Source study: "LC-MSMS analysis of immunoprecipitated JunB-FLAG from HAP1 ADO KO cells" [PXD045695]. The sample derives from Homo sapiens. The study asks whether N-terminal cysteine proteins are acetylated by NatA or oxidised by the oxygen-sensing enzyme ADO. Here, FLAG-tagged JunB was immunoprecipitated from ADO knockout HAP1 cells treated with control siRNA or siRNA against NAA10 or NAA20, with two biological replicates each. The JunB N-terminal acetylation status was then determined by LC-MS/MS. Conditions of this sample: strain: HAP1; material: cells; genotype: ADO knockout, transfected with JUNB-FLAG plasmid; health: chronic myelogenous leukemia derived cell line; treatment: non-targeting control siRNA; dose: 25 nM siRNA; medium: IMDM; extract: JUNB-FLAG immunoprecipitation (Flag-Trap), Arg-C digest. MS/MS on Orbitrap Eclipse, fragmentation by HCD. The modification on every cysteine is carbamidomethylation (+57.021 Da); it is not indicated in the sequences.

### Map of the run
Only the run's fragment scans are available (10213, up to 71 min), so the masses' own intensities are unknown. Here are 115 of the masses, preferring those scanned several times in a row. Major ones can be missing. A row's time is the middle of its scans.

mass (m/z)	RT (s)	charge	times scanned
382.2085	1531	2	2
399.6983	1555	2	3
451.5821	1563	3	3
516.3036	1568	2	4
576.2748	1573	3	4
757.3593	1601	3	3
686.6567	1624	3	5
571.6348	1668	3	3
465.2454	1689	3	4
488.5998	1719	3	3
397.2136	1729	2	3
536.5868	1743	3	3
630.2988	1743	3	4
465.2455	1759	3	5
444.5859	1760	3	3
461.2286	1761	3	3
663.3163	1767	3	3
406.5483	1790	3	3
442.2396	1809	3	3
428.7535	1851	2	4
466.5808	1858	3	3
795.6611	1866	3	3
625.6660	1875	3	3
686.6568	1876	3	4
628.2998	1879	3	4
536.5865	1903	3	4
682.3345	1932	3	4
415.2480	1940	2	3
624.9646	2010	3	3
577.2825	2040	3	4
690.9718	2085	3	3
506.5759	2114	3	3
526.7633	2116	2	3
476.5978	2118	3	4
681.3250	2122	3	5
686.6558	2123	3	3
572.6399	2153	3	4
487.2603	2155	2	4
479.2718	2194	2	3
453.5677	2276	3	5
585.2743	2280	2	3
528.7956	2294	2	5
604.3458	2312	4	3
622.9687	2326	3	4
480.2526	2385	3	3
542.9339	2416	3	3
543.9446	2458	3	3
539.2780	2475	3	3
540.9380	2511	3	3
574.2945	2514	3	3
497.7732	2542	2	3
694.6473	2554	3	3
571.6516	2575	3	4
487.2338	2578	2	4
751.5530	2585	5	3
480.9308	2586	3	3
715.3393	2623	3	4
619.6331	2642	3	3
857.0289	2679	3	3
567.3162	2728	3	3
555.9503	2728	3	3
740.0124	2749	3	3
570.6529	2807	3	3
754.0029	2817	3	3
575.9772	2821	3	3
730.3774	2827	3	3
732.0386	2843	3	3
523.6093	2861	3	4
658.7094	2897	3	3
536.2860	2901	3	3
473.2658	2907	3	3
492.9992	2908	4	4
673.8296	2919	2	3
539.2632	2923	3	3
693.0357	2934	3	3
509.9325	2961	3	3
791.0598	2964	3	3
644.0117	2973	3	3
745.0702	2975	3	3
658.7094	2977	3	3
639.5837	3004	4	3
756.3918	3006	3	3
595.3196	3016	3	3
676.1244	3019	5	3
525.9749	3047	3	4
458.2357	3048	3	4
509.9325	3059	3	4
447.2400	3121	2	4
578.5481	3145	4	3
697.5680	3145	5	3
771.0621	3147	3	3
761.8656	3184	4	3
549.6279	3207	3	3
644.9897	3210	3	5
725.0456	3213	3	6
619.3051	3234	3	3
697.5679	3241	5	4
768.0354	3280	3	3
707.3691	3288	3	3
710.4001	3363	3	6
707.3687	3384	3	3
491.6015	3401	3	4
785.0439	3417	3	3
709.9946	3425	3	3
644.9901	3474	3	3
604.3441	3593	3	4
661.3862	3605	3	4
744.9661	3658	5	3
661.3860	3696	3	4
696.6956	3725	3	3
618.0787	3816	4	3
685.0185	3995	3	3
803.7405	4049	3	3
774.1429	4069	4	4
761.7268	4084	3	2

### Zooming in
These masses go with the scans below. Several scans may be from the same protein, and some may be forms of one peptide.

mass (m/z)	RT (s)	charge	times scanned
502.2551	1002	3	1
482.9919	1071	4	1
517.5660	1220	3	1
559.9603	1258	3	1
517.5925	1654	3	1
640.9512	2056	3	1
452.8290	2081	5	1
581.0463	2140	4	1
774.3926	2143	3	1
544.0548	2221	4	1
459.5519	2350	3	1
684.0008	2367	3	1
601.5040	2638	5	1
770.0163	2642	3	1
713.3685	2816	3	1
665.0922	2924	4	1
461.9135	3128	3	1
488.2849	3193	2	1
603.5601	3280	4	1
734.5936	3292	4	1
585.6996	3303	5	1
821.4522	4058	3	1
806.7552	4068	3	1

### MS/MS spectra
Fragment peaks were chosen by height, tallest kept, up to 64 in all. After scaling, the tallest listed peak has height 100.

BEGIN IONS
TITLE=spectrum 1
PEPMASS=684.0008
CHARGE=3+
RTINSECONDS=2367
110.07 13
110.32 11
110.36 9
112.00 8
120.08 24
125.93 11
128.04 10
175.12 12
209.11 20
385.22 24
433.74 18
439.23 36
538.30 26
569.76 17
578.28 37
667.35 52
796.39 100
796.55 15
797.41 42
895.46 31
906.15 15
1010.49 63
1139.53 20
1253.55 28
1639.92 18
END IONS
Ion assignments: 110.07 (immonium H), 120.08 (immonium F), 175.12 (y1), 209.11 (b2), 439.23 (y3), 538.30 (y4), 569.76 (b10-NH3^2), 578.28 (b10^2), 667.35 (y5), 796.39 (y6), 895.46 (y7), 1010.49 (y8), 1139.53 (y9), 1253.55 (y10)
Shortlist:
1. HAAKELFNEDVEEVTYR (confidence 99%)
From: Nuclear prelamin A recognition factor (NARF, Q9UHQ1)

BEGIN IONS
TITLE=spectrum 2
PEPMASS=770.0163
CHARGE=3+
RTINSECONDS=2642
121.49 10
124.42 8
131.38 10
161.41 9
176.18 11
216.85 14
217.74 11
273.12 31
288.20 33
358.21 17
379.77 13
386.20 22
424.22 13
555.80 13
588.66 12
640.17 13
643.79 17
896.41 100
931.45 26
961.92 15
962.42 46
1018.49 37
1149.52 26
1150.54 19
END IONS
Ion assignments: 273.12 (b3), 288.20 (y2), 358.21 (a4), 386.20 (b4), 643.79 (y11^2), 896.41 (y16^2), 931.45 (y8), 961.92 (y17^2), 1018.49 (y9), 1149.52 (y10)
Shortlist:
1. ASNIMPSSSFHMSPTSNEDLR (confidence 90%)
From: Rab11 family-interacting protein 2 (RAB11FIP2, Q7L804)

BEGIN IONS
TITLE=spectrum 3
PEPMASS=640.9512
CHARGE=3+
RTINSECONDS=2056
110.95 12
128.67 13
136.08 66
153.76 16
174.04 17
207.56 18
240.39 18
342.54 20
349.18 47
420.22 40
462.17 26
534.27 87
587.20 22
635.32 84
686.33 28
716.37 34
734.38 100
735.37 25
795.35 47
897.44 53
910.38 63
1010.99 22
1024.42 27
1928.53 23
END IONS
Ion assignments: 136.08 (immonium Y), 349.18 (y3), 420.22 (y4), 534.27 (y5), 635.32 (y6), 716.37 (b6-H2O), 734.38 (b6), 795.35 (y7), 897.44 (b7), 910.38 (y8), 1024.42 (y9)
Shortlist:
1. KDFETLYNDCTNASSR (confidence 99%)
From: Dachshund homolog 1 (DACH1, Q9UI36)

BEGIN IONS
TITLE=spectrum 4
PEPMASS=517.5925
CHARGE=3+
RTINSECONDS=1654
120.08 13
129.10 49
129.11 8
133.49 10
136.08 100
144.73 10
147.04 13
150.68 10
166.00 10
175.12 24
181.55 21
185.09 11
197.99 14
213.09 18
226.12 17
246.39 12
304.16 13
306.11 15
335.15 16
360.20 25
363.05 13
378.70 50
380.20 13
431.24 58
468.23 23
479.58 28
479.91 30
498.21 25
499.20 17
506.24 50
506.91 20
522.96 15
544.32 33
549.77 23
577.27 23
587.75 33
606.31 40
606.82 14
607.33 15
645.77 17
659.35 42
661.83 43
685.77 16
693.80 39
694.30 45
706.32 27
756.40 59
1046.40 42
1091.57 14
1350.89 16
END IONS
Ion assignments: 136.08 (immonium Y), 175.12 (y1), 304.16 (y2), 468.23 (y7^2), 479.58 (y11^3), 479.91 (y11^3 M+1), 549.77 (y8^2), 577.27 (y4), 606.31 (y9^2), 661.83 (y10-NH3^2), 706.32 (y5)
Shortlist:
1. NPQLYTKECLER (confidence 99%)
From: Mediator of RNA polymerase II transcription subunit 10 (MED10, Q9BTT4)

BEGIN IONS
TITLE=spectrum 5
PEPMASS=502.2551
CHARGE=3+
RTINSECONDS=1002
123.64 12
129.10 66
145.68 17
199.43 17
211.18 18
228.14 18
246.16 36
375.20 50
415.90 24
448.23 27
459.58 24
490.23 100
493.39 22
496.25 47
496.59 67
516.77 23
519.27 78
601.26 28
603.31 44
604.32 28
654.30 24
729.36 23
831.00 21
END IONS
Ion assignments: 448.23 (y3), 496.25 (prec-H2O^3), 496.59 (prec-NH3^3), 519.27 (y4), 601.26 (b5), 729.36 (b6)
Shortlist:
1. EREGEKEKASWR (confidence 90%)
From: Eukaryotic translation initiation factor 3 subunit A (EIF3A, Q14152)

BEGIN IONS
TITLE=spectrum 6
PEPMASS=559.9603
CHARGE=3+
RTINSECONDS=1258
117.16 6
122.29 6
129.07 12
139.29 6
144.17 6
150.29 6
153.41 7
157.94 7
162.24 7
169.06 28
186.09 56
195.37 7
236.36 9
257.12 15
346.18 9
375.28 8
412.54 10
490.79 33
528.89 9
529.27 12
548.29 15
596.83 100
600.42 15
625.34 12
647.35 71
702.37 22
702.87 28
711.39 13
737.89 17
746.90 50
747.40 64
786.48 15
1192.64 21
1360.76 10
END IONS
Ion assignments: 169.06 (b2-NH3), 186.09 (b2), 257.12 (b3), 490.79 (y9^2), 548.29 (y10^2), 596.83 (y11^2), 600.42 (y5), 647.35 (y12^2), 702.37 (y13-H2O^2), 702.87 (y13-NH3^2), 711.39 (y13^2), 737.89 (y14-H2O^2), 746.90 (y14^2), 747.40 (y14^2 M+1), 786.48 (y7), 1192.64 (y11)
Shortlist:
1. GQAQTPDGHADKALLR (confidence 99%)
From: Nuclear prelamin A recognition factor (NARF, Q9UHQ1)

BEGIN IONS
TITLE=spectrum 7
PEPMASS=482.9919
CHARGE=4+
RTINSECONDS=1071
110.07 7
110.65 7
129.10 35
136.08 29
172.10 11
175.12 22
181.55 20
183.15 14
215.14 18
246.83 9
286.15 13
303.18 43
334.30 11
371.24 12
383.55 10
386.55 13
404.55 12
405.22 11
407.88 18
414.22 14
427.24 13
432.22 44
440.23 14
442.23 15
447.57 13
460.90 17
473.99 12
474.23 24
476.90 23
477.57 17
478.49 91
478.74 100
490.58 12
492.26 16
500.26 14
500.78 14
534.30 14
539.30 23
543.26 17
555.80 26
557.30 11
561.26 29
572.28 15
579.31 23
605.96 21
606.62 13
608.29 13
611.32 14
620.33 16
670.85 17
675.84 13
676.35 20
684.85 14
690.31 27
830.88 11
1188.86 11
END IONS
Ion assignments: 136.08 (immonium Y), 175.12 (y1), 215.14 (internal IT), 286.15 (y2-NH3), 303.18 (y2), 371.24 (b3), 414.22 (y3-H2O), 427.24 (b6^2), 432.22 (y3), 474.23 (y7^2), 478.49 (prec-H2O^4), 478.74 (prec-NH3^4), 534.30 (b4), 543.26 (y4-H2O), 555.80 (b8^2), 561.26 (y4), 608.29 (y9-NH3^2), 611.32 (b9-H2O^2), 620.33 (b9^2), 675.84 (b10-H2O^2), 676.35 (b10-H2O^2 M+1), 684.85 (b10^2), 690.31 (y5)
Shortlist:
1. RITYYREKEEEEQR (confidence 99%)
From: Eukaryotic translation initiation factor 3 subunit A (EIF3A, Q14152)

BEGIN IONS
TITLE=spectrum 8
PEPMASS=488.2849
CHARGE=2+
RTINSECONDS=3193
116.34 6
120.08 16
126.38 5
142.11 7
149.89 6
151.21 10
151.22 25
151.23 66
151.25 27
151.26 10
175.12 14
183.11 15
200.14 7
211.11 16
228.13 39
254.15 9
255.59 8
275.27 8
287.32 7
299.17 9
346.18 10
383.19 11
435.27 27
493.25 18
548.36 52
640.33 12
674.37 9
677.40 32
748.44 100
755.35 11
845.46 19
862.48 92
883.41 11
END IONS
Ion assignments: 120.08 (immonium F), 175.12 (y1), 200.14 (a2), 211.11 (b2-NH3), 228.13 (b2), 299.17 (b3), 435.27 (y3), 548.36 (y4), 677.40 (y5), 748.44 (y6), 845.46 (y7-NH3), 862.48 (y7)
Shortlist:
1. INAELLFR (confidence 99%)
From: MORC family CW-type zinc finger protein 3 (MORC3, Q14149)

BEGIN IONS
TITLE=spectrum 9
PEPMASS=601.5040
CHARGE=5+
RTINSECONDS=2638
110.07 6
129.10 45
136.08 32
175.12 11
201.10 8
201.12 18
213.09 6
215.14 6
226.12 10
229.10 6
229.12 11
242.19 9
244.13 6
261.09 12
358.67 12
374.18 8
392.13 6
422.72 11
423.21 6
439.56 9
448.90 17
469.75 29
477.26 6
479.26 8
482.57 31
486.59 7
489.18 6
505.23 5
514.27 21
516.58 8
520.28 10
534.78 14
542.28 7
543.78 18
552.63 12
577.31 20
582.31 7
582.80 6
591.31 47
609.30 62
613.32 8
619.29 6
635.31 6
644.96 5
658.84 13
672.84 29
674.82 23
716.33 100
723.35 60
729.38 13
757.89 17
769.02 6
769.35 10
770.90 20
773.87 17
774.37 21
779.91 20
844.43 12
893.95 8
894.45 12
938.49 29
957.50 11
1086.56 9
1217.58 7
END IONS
Ion assignments: 110.07 (immonium H), 136.08 (immonium Y), 175.12 (y1), 215.14 (internal TL), 226.12 (b2-H2O), 242.19 (internal LK), 244.13 (b2), 261.09 (internal ME), 358.67 (y7^2), 374.18 (internal MEL), 392.13 (internal MME), 422.72 (y8^2), 448.90 (b11^3), 479.26 (y9^2), 482.57 (y13^3), 486.59 (b12^3), 489.18 (internal PMME), 505.23 (y5), 514.27 (b9-NH3^2), 520.28 (b13^3), 534.78 (y10-H2O^2), 543.78 (y10^2), 552.63 (b14^3), 582.31 (b10-H2O^2), 582.80 (b10-NH3^2), 591.31 (b10^2), 609.30 (y11^2), 672.84 (b11^2), 674.82 (y12^2), 716.33 (y7), 723.35 (y13^2), 729.38 (b12^2), 769.02 (y20^3), 769.35 (y20^3 M+1), 770.90 (b13-H2O^2), 773.87 (y14^2), 774.37 (y14^2 M+1), 779.91 (b13^2), 844.43 (y8), 893.95 (b15^2), 894.45 (b15^2 M+1), 957.50 (y9), 1086.56 (y10), 1217.58 (y11)
Shortlist:
1. DKTLKICANHYITPMMELKPNAGSDR (confidence 99%)
From: Ran-specific GTPase-activating protein (RANBP1, P43487)

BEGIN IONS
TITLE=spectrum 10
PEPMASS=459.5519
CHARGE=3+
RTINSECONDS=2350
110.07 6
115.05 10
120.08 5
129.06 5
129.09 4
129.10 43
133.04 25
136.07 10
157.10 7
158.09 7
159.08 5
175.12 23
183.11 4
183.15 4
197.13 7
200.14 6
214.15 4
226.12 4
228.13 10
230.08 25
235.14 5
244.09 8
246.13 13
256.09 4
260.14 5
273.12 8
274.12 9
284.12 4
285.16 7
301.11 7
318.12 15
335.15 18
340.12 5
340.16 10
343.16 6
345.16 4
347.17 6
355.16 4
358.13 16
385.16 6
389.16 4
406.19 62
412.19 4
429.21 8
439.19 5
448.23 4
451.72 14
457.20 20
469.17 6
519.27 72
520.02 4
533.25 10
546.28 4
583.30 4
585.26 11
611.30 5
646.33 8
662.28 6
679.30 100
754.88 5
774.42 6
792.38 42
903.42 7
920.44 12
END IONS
Ion assignments: 115.05 (b2), 129.06 (internal AG), 129.10 (internal GV-CO), 133.04 (immonium C(cam)), 157.10 (internal GV), 158.09 (y1-NH3), 175.12 (y1), 200.14 (internal VQ-CO), 228.13 (internal VQ), 230.08 (b3), 244.09 (internal GDA), 246.13 (internal IC-CO), 260.14 (y4^2), 273.12 (a4), 274.12 (internal IC), 285.16 (internal GVQ), 301.11 (b4), 318.12 (y2-NH3), 335.15 (y2), 343.16 (internal DAGV), 345.16 (internal CLA), 358.13 (b5), 389.16 (y3-NH3), 406.19 (y3), 429.21 (a6), 439.19 (b6-H2O), 457.20 (b6), 519.27 (y4), 585.26 (b7), 679.30 (y5), 792.38 (y6), 903.42 (y7-NH3), 920.44 (y7)
Shortlist:
1. GGDAGVQICLACR (confidence 99%)
From: Dickkopf-related protein 1 (DKK1, O94907)

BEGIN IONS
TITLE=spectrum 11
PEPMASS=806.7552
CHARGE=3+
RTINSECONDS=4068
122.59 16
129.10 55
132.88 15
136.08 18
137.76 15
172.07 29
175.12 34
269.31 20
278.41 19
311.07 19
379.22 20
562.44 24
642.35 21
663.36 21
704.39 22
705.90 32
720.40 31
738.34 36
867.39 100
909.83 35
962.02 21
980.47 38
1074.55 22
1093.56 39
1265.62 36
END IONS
Ion assignments: 172.07 (b2), 175.12 (y1), 663.36 (b13^2), 738.34 (y6), 867.39 (y7), 980.47 (y8), 1074.55 (y19^2), 1093.56 (y9), 1265.62 (y11)
Shortlist:
1. GNVKDAVLKDLGDLIEATEFDR (confidence 90%)
From: TELO2-interacting protein 2 (TTI2, Q6NXR4)

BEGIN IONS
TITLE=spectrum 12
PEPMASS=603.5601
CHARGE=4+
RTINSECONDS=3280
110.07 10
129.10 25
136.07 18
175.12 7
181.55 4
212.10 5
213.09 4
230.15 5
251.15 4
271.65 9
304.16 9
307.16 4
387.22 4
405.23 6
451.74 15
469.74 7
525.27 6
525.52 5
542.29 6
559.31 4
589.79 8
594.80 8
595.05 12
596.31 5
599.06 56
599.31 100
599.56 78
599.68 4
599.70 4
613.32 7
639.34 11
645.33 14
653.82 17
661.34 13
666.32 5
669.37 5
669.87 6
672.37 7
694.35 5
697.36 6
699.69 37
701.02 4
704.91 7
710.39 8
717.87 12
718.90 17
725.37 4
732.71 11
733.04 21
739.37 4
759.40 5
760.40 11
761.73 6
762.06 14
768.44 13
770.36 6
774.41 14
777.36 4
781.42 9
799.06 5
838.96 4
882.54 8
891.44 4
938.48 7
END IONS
Ion assignments: 136.07 (immonium Y), 175.12 (y1), 304.16 (y2), 387.22 (y6^2), 451.74 (y7^2), 559.31 (y13^3), 589.79 (y9^2), 599.06 (prec-H2O^4), 599.31 (prec-NH3^4), 599.56 (prec-NH3^4 M+1), 645.33 (y15^3), 653.82 (y10^2), 699.69 (y16^3), 717.87 (y11^2), 732.71 (y17^3), 761.73 (y18^3), 762.06 (y18^3 M+1), 774.41 (y12^2)
Shortlist:
1. QSVYEEKLKQFEERLAEER (confidence 99%)
From: Eukaryotic translation initiation factor 3 subunit A (EIF3A, Q14152)

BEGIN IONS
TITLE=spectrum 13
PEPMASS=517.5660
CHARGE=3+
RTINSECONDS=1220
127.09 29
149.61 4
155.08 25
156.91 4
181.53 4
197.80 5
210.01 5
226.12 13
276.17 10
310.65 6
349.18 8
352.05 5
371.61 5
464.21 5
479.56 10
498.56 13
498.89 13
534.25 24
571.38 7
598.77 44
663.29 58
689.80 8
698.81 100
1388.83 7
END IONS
Ion assignments: 127.09 (a2), 155.08 (b2), 226.12 (b3), 310.65 (y5^2), 349.18 (y3), 464.21 (y4), 498.56 (y13^3), 498.89 (y13^3 M+1), 534.25 (y9^2), 598.77 (y10^2), 663.29 (y11^2), 689.80 (y12-H2O^2), 698.81 (y12^2)
Shortlist:
1. GPAEESSSWRDSSR (confidence 99%)
From: Eukaryotic translation initiation factor 3 subunit A (EIF3A, Q14152)

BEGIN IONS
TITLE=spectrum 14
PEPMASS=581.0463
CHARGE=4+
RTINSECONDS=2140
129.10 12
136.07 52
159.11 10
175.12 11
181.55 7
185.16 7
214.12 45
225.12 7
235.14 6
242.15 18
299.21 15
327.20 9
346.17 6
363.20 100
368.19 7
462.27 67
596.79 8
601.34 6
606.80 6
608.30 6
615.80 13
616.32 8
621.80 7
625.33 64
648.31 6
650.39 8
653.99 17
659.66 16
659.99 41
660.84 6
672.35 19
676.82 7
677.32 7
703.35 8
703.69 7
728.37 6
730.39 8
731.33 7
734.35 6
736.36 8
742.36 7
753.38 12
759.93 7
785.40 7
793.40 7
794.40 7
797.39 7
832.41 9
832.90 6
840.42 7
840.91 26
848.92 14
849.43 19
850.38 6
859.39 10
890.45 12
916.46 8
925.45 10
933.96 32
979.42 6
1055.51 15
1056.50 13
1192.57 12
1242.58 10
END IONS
Ion assignments: 136.07 (immonium Y), 175.12 (y1), 214.12 (b3), 242.15 (internal IQ), 299.21 (a4), 327.20 (b4), 346.17 (y3-NH3), 363.20 (y3), 368.19 (y6-H2O^2), 462.27 (y4), 596.79 (y11^2), 608.30 (y5-NH3), 625.33 (y5), 660.84 (y12^2), 703.35 (y19^3), 736.36 (y6-NH3), 753.38 (y6), 797.39 (y14^2), 840.42 (b17-NH3^2), 840.91 (y15^2), 848.92 (b17^2), 849.43 (b17^2 M+1), 890.45 (y16^2), 925.45 (y17-NH3^2), 933.96 (y17^2), 1055.51 (y10), 1192.57 (y11)
Shortlist:
1. GGVIQSVSSWKHGSGTQYVSTR (confidence 99%)
From: Protein ARK2N (ARK2N, Q96B23)

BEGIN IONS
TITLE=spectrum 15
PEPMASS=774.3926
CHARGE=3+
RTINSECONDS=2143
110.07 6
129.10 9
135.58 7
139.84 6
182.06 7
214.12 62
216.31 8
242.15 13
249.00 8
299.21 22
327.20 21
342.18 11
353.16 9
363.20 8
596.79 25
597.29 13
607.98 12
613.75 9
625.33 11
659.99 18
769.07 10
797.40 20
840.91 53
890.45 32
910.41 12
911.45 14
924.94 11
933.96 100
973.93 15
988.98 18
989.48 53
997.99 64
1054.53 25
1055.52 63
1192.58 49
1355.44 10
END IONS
The same neutral mass as scan 14, in a different charge state and at about the same time. Recurring here: that scan's y5, y10, y11, y11^2, y14^2, y15^2, y16^2 and y17^2.
Ion assignments: 110.07 (immonium H), 214.12 (b3), 242.15 (internal IQ), 299.21 (a4), 327.20 (b4), 363.20 (y3), 596.79 (y11^2), 625.33 (y5), 797.40 (y14^2), 840.91 (y15^2), 890.45 (y16^2), 911.45 (y8), 924.94 (y17-H2O^2), 933.96 (y17^2), 988.98 (y18-H2O^2), 989.48 (y18-NH3^2), 997.99 (y18^2), 1054.53 (y19^2), 1055.52 (y10), 1192.58 (y11)
Shortlist:
1. GGVIQSVSSWKHGSGTQYVSTR (confidence 99%)
From: Protein ARK2N (ARK2N, Q96B23)

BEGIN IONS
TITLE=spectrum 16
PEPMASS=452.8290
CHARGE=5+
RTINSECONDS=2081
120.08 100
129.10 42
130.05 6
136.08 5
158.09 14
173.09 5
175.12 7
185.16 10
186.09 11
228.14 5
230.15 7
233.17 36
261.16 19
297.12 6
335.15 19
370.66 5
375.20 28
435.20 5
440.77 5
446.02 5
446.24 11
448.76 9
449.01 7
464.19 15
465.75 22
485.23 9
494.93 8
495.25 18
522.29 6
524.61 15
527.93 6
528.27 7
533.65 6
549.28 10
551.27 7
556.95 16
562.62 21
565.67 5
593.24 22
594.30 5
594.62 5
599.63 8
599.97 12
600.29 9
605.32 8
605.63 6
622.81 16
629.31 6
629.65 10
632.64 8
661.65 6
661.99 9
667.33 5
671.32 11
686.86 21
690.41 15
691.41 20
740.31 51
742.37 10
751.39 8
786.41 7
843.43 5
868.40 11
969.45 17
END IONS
Ion assignments: 120.08 (immonium F), 158.09 (y1-NH3), 175.12 (y1), 186.09 (internal NA), 228.14 (internal LN), 230.15 (internal KT), 233.17 (a2), 261.16 (b2), 297.12 (y4^2), 335.15 (y2), 370.66 (y5^2), 375.20 (b3), 446.24 (b4), 464.19 (y3), 485.23 (y7^2), 524.61 (y12^3), 549.28 (y8^2), 562.62 (y13^3), 593.24 (y4), 605.63 (y14^3), 622.81 (y9^2), 629.31 (y15^3), 629.65 (y15^3 M+1), 667.33 (y16^3), 671.32 (b6-H2O), 686.86 (y10^2), 740.31 (y5), 742.37 (y11-NH3^2), 786.41 (y12^2), 843.43 (y13^2), 868.40 (y6), 969.45 (y7)
Shortlist:
1. FLNAENAQKFKTKFEECR (confidence 99%)
From: Ran-specific GTPase-activating protein (RANBP1, P43487)

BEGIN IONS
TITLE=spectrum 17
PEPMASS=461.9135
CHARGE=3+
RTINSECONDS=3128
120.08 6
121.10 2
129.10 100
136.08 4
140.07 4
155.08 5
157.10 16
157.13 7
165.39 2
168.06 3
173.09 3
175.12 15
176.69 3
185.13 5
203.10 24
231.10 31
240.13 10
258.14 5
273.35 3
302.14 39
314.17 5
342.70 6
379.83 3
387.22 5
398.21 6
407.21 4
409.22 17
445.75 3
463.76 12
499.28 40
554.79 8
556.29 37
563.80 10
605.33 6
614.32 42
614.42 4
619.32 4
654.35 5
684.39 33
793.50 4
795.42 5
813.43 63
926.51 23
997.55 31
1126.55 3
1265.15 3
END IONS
Ion assignments: 120.08 (immonium F), 129.10 (a2), 157.10 (b2), 157.13 (internal AI-CO), 175.12 (y1), 185.13 (internal AI), 203.10 (internal TE-CO), 231.10 (internal TE), 240.13 (b3-H2O), 258.14 (b3), 302.14 (internal TEA), 314.17 (internal EAI), 342.70 (y5^2), 398.21 (y6-H2O^2), 407.21 (y6^2), 409.22 (y3), 463.76 (y7^2), 499.28 (y8^2), 554.79 (y9-H2O^2), 556.29 (y4), 563.80 (y9^2), 605.33 (y10-H2O^2), 614.32 (y10^2), 684.39 (y5), 795.42 (y6-H2O), 813.43 (y6), 926.51 (y7), 997.55 (y8)
Shortlist:
1. GVTEAIEKFSFR (confidence 99%)
From: CLIP-associating protein 1 (CLASP1, Q7Z460)

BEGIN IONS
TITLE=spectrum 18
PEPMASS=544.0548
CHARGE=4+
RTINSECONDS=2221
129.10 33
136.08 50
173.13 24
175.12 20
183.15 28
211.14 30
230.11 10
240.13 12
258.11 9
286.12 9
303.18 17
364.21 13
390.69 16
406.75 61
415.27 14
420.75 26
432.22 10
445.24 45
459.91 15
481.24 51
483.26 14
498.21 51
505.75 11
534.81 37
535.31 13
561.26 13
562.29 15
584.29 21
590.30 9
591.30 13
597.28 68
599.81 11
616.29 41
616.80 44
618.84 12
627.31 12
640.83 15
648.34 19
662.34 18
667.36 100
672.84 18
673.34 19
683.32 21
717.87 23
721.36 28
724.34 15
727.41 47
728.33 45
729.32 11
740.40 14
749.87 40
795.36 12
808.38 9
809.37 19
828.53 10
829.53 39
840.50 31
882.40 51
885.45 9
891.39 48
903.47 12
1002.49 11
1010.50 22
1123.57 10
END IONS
Ion assignments: 136.08 (immonium Y), 175.12 (y1), 303.18 (y2), 364.21 (b6^2), 420.75 (b7^2), 432.22 (y3), 445.24 (y11^3), 505.75 (y8^2), 561.26 (y4), 562.29 (y9^2), 618.84 (y10^2), 667.36 (y11^2), 724.34 (y5), 727.41 (b6), 795.36 (y6), 840.50 (b7), 882.40 (y7), 1010.50 (y8), 1123.57 (y9)
Shortlist:
1. AKRLEEIPLIKSAYEEQR (confidence 99%)
From: Eukaryotic translation initiation factor 3 subunit A (EIF3A, Q14152)

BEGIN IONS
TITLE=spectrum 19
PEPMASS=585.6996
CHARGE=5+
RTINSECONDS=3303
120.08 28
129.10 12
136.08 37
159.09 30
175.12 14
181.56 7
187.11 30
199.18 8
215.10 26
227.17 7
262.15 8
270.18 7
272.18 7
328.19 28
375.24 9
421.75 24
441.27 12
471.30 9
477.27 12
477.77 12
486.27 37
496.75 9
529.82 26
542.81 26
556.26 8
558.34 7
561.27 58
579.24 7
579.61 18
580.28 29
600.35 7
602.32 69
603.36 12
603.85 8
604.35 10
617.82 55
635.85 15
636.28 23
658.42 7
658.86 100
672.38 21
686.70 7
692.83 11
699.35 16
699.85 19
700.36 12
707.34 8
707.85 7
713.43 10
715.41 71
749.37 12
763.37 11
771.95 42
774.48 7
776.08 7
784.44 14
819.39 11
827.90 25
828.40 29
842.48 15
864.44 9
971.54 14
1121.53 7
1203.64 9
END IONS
Ion assignments: 136.08 (immonium Y), 159.09 (immonium W), 175.12 (y1), 421.75 (y8^2), 471.30 (y4), 477.27 (y9-H2O^2), 477.77 (y9-H2O^2 M+1), 486.27 (y9^2), 496.75 (b9^2), 542.81 (y10^2), 558.34 (y5), 561.27 (b10^2), 617.82 (b11^2), 635.85 (y11^2), 672.38 (y6), 699.35 (b12^2), 699.85 (b12^2 M+1), 763.37 (b13^2), 819.39 (b14-NH3^2), 827.90 (b14^2), 828.40 (b14^2 M+1), 842.48 (y8), 864.44 (b8), 971.54 (y9), 1121.53 (b10)
Shortlist:
1. RPESSAHVQELYQEWLEGINSPKAR (confidence 99%)
From: Nuclear prelamin A recognition factor (NARF, Q9UHQ1)

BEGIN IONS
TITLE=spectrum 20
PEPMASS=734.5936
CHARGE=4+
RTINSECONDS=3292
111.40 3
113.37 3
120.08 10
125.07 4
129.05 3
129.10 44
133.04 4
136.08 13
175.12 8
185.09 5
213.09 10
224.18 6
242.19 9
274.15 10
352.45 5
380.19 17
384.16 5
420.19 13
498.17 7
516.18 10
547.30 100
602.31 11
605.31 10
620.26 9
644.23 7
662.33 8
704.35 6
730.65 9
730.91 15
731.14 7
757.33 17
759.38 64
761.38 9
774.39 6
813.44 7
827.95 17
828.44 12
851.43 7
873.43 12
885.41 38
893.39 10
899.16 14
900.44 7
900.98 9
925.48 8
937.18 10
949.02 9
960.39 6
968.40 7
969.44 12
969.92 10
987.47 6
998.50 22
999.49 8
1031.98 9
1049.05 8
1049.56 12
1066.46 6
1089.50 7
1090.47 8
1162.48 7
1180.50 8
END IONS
Ion assignments: 120.08 (immonium F), 133.04 (immonium C(cam)), 136.08 (immonium Y), 175.12 (y1), 185.09 (internal PD-CO), 213.09 (internal PD), 224.18 (b2-H2O), 242.19 (b2), 274.15 (y4^2), 380.19 (y6^2), 516.18 (internal PDGMD), 547.30 (y4), 662.33 (y5), 759.38 (y6), 761.38 (b13-NH3^2), 851.43 (b14^2), 873.43 (y7), 885.41 (b8), 969.44 (y15^2), 987.47 (y8), 998.50 (b9), 1031.98 (b17^2)
Shortlist:
1. KLPDGMDQLPEKWYCSNNPDPQFR (confidence 90%)
From: MORC family CW-type zinc finger protein 3 (MORC3, Q14149)

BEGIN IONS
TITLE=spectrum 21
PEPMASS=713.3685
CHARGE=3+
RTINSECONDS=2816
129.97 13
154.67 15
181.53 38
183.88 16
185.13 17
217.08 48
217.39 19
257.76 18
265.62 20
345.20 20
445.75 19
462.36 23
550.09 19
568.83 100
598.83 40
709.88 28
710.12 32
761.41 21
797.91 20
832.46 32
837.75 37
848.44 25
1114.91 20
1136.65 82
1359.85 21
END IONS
Ion assignments: 217.08 (b2), 568.83 (y11^2), 1136.65 (y11)
Shortlist:
1. SEVCGGDLALPPVPKEAVSGR (confidence 60%)
From: Serine/threonine-protein kinase WNK2 (WNK2, Q9Y3S1), if the peptide is right

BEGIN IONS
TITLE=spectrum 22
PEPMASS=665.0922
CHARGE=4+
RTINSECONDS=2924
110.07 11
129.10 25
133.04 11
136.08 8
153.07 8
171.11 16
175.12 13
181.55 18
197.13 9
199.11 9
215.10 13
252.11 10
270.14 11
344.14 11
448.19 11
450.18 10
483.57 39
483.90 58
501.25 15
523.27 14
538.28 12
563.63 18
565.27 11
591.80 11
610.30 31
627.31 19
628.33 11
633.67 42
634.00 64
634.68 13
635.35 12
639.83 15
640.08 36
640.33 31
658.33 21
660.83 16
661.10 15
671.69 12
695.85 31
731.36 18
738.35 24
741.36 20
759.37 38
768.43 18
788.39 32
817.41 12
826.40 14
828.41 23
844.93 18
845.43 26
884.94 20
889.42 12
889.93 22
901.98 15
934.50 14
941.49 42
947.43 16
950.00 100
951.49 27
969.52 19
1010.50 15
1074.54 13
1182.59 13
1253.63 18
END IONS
Ion assignments: 110.07 (immonium H), 133.04 (immonium C(cam)), 171.11 (a2), 175.12 (y1), 199.11 (b2), 523.27 (y4), 563.63 (y16^3), 591.80 (y11^2), 610.30 (y5), 627.31 (y12^2), 633.67 (y18^3), 634.00 (y18^3 M+1), 660.83 (prec-NH3^4), 695.85 (y13^2), 731.36 (y14^2), 738.35 (y6), 741.36 (b7-H2O), 759.37 (b7), 788.39 (y15^2), 828.41 (b24^3), 844.93 (y16^2), 845.43 (y16^2 M+1), 941.49 (y18-NH3^2), 950.00 (y18^2), 951.49 (b9-H2O), 969.52 (b9), 1010.50 (y9), 1182.59 (y11), 1253.63 (y12)
Shortlist:
1. TPCSSLLPLLNAHAATSGKQSNFSR (confidence 99%)
From: SPATS2-like protein (SPATS2L, Q9NUQ6)

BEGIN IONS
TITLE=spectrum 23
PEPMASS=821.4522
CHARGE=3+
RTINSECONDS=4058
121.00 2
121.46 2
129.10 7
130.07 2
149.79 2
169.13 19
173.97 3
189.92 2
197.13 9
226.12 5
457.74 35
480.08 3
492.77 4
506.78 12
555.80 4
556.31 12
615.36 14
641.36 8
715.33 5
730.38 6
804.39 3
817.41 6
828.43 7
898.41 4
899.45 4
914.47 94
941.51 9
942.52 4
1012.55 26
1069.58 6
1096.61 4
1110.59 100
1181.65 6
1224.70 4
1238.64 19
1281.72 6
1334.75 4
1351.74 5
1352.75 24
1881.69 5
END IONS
Ion assignments: 169.13 (internal PV-CO), 197.13 (internal PV), 226.12 (internal GAP), 457.74 (y8^2), 506.78 (b9^2), 555.80 (y10^2), 556.31 (b10^2), 615.36 (y5), 641.36 (b12^2), 730.38 (y6), 817.41 (y7), 828.43 (b7), 914.47 (y8), 941.51 (b8), 1012.55 (b9), 1110.59 (y10), 1224.70 (b11), 1238.64 (y12), 1281.72 (b12), 1334.75 (b13-H2O), 1351.74 (y13), 1352.75 (b13)
Shortlist:
1. KTDPWSLLAVLGAPVPSDLQAQR (confidence 99%)
From: Superkiller complex protein 2 (SKIC2, Q15477)

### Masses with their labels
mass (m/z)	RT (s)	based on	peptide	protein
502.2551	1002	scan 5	EREGEKEKASWR	EIF3A
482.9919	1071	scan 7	RITYYREKEEEEQR	EIF3A
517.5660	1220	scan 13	GPAEESSSWRDSSR	EIF3A
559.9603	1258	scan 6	GQAQTPDGHADKALLR	NARF
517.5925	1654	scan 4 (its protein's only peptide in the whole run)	NPQLYTKECLER	MED10 (rests on one peptide)
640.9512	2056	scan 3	KDFETLYNDCTNASSR	DACH1
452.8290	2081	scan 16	FLNAENAQKFKTKFEECR	RANBP1
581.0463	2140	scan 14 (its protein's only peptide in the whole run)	GGVIQSVSSWKHGSGTQYVSTR	ARK2N (rests on one peptide)
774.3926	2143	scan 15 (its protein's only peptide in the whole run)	GGVIQSVSSWKHGSGTQYVSTR	ARK2N (rests on one peptide)
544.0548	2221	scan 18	AKRLEEIPLIKSAYEEQR	EIF3A
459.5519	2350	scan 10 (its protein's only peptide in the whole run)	GGDAGVQICLACR	DKK1 (rests on one peptide)
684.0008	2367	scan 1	HAAKELFNEDVEEVTYR	NARF
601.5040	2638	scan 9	DKTLKICANHYITPMMELKPNAGSDR	RANBP1
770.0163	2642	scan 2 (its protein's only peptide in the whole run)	ASNIMPSSSFHMSPTSNEDLR	RAB11FIP2 (rests on one peptide)
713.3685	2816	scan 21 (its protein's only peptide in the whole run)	SEVCGGDLALPPVPKEAVSGR (uncertain)	WNK2, if the peptide is right (rests on one peptide)
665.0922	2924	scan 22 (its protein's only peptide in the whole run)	TPCSSLLPLLNAHAATSGKQSNFSR	SPATS2L (rests on one peptide)
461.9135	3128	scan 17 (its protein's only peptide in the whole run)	GVTEAIEKFSFR	CLASP1 (rests on one peptide)
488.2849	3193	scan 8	INAELLFR	MORC3
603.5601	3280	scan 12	QSVYEEKLKQFEERLAEER	EIF3A
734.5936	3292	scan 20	KLPDGMDQLPEKWYCSNNPDPQFR	MORC3
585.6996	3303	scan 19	RPESSAHVQELYQEWLEGINSPKAR	NARF
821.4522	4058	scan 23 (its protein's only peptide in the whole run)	KTDPWSLLAVLGAPVPSDLQAQR	SKIC2 (rests on one peptide)
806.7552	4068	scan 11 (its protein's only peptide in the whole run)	GNVKDAVLKDLGDLIEATEFDR	TTI2 (rests on one peptide)

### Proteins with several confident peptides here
- Scans 1, 6 and 19: 3 peptides of Nuclear prelamin A recognition factor (NARF, Q9UHQ1). These scans cover residues 305-321, 383-398 and 411-435 of its 456 residues.
- Scans 5, 7, 12, 13 and 18: 5 peptides of Eukaryotic translation initiation factor 3 subunit A (EIF3A, Q14152). These scans cover residues 701-718, 769-787, 803-816, 1251-1264 and 1346-1357 of its 1382 residues.
- Scans 8 and 20: 2 peptides of MORC family CW-type zinc finger protein 3 (MORC3, Q14149). These scans cover residues 421-444 and 485-492 of its 939 residues.
- Scans 9 and 16: 2 peptides of Ran-specific GTPase-activating protein (RANBP1, P43487). These scans cover residues 93-118 and 142-159 of its 201 residues.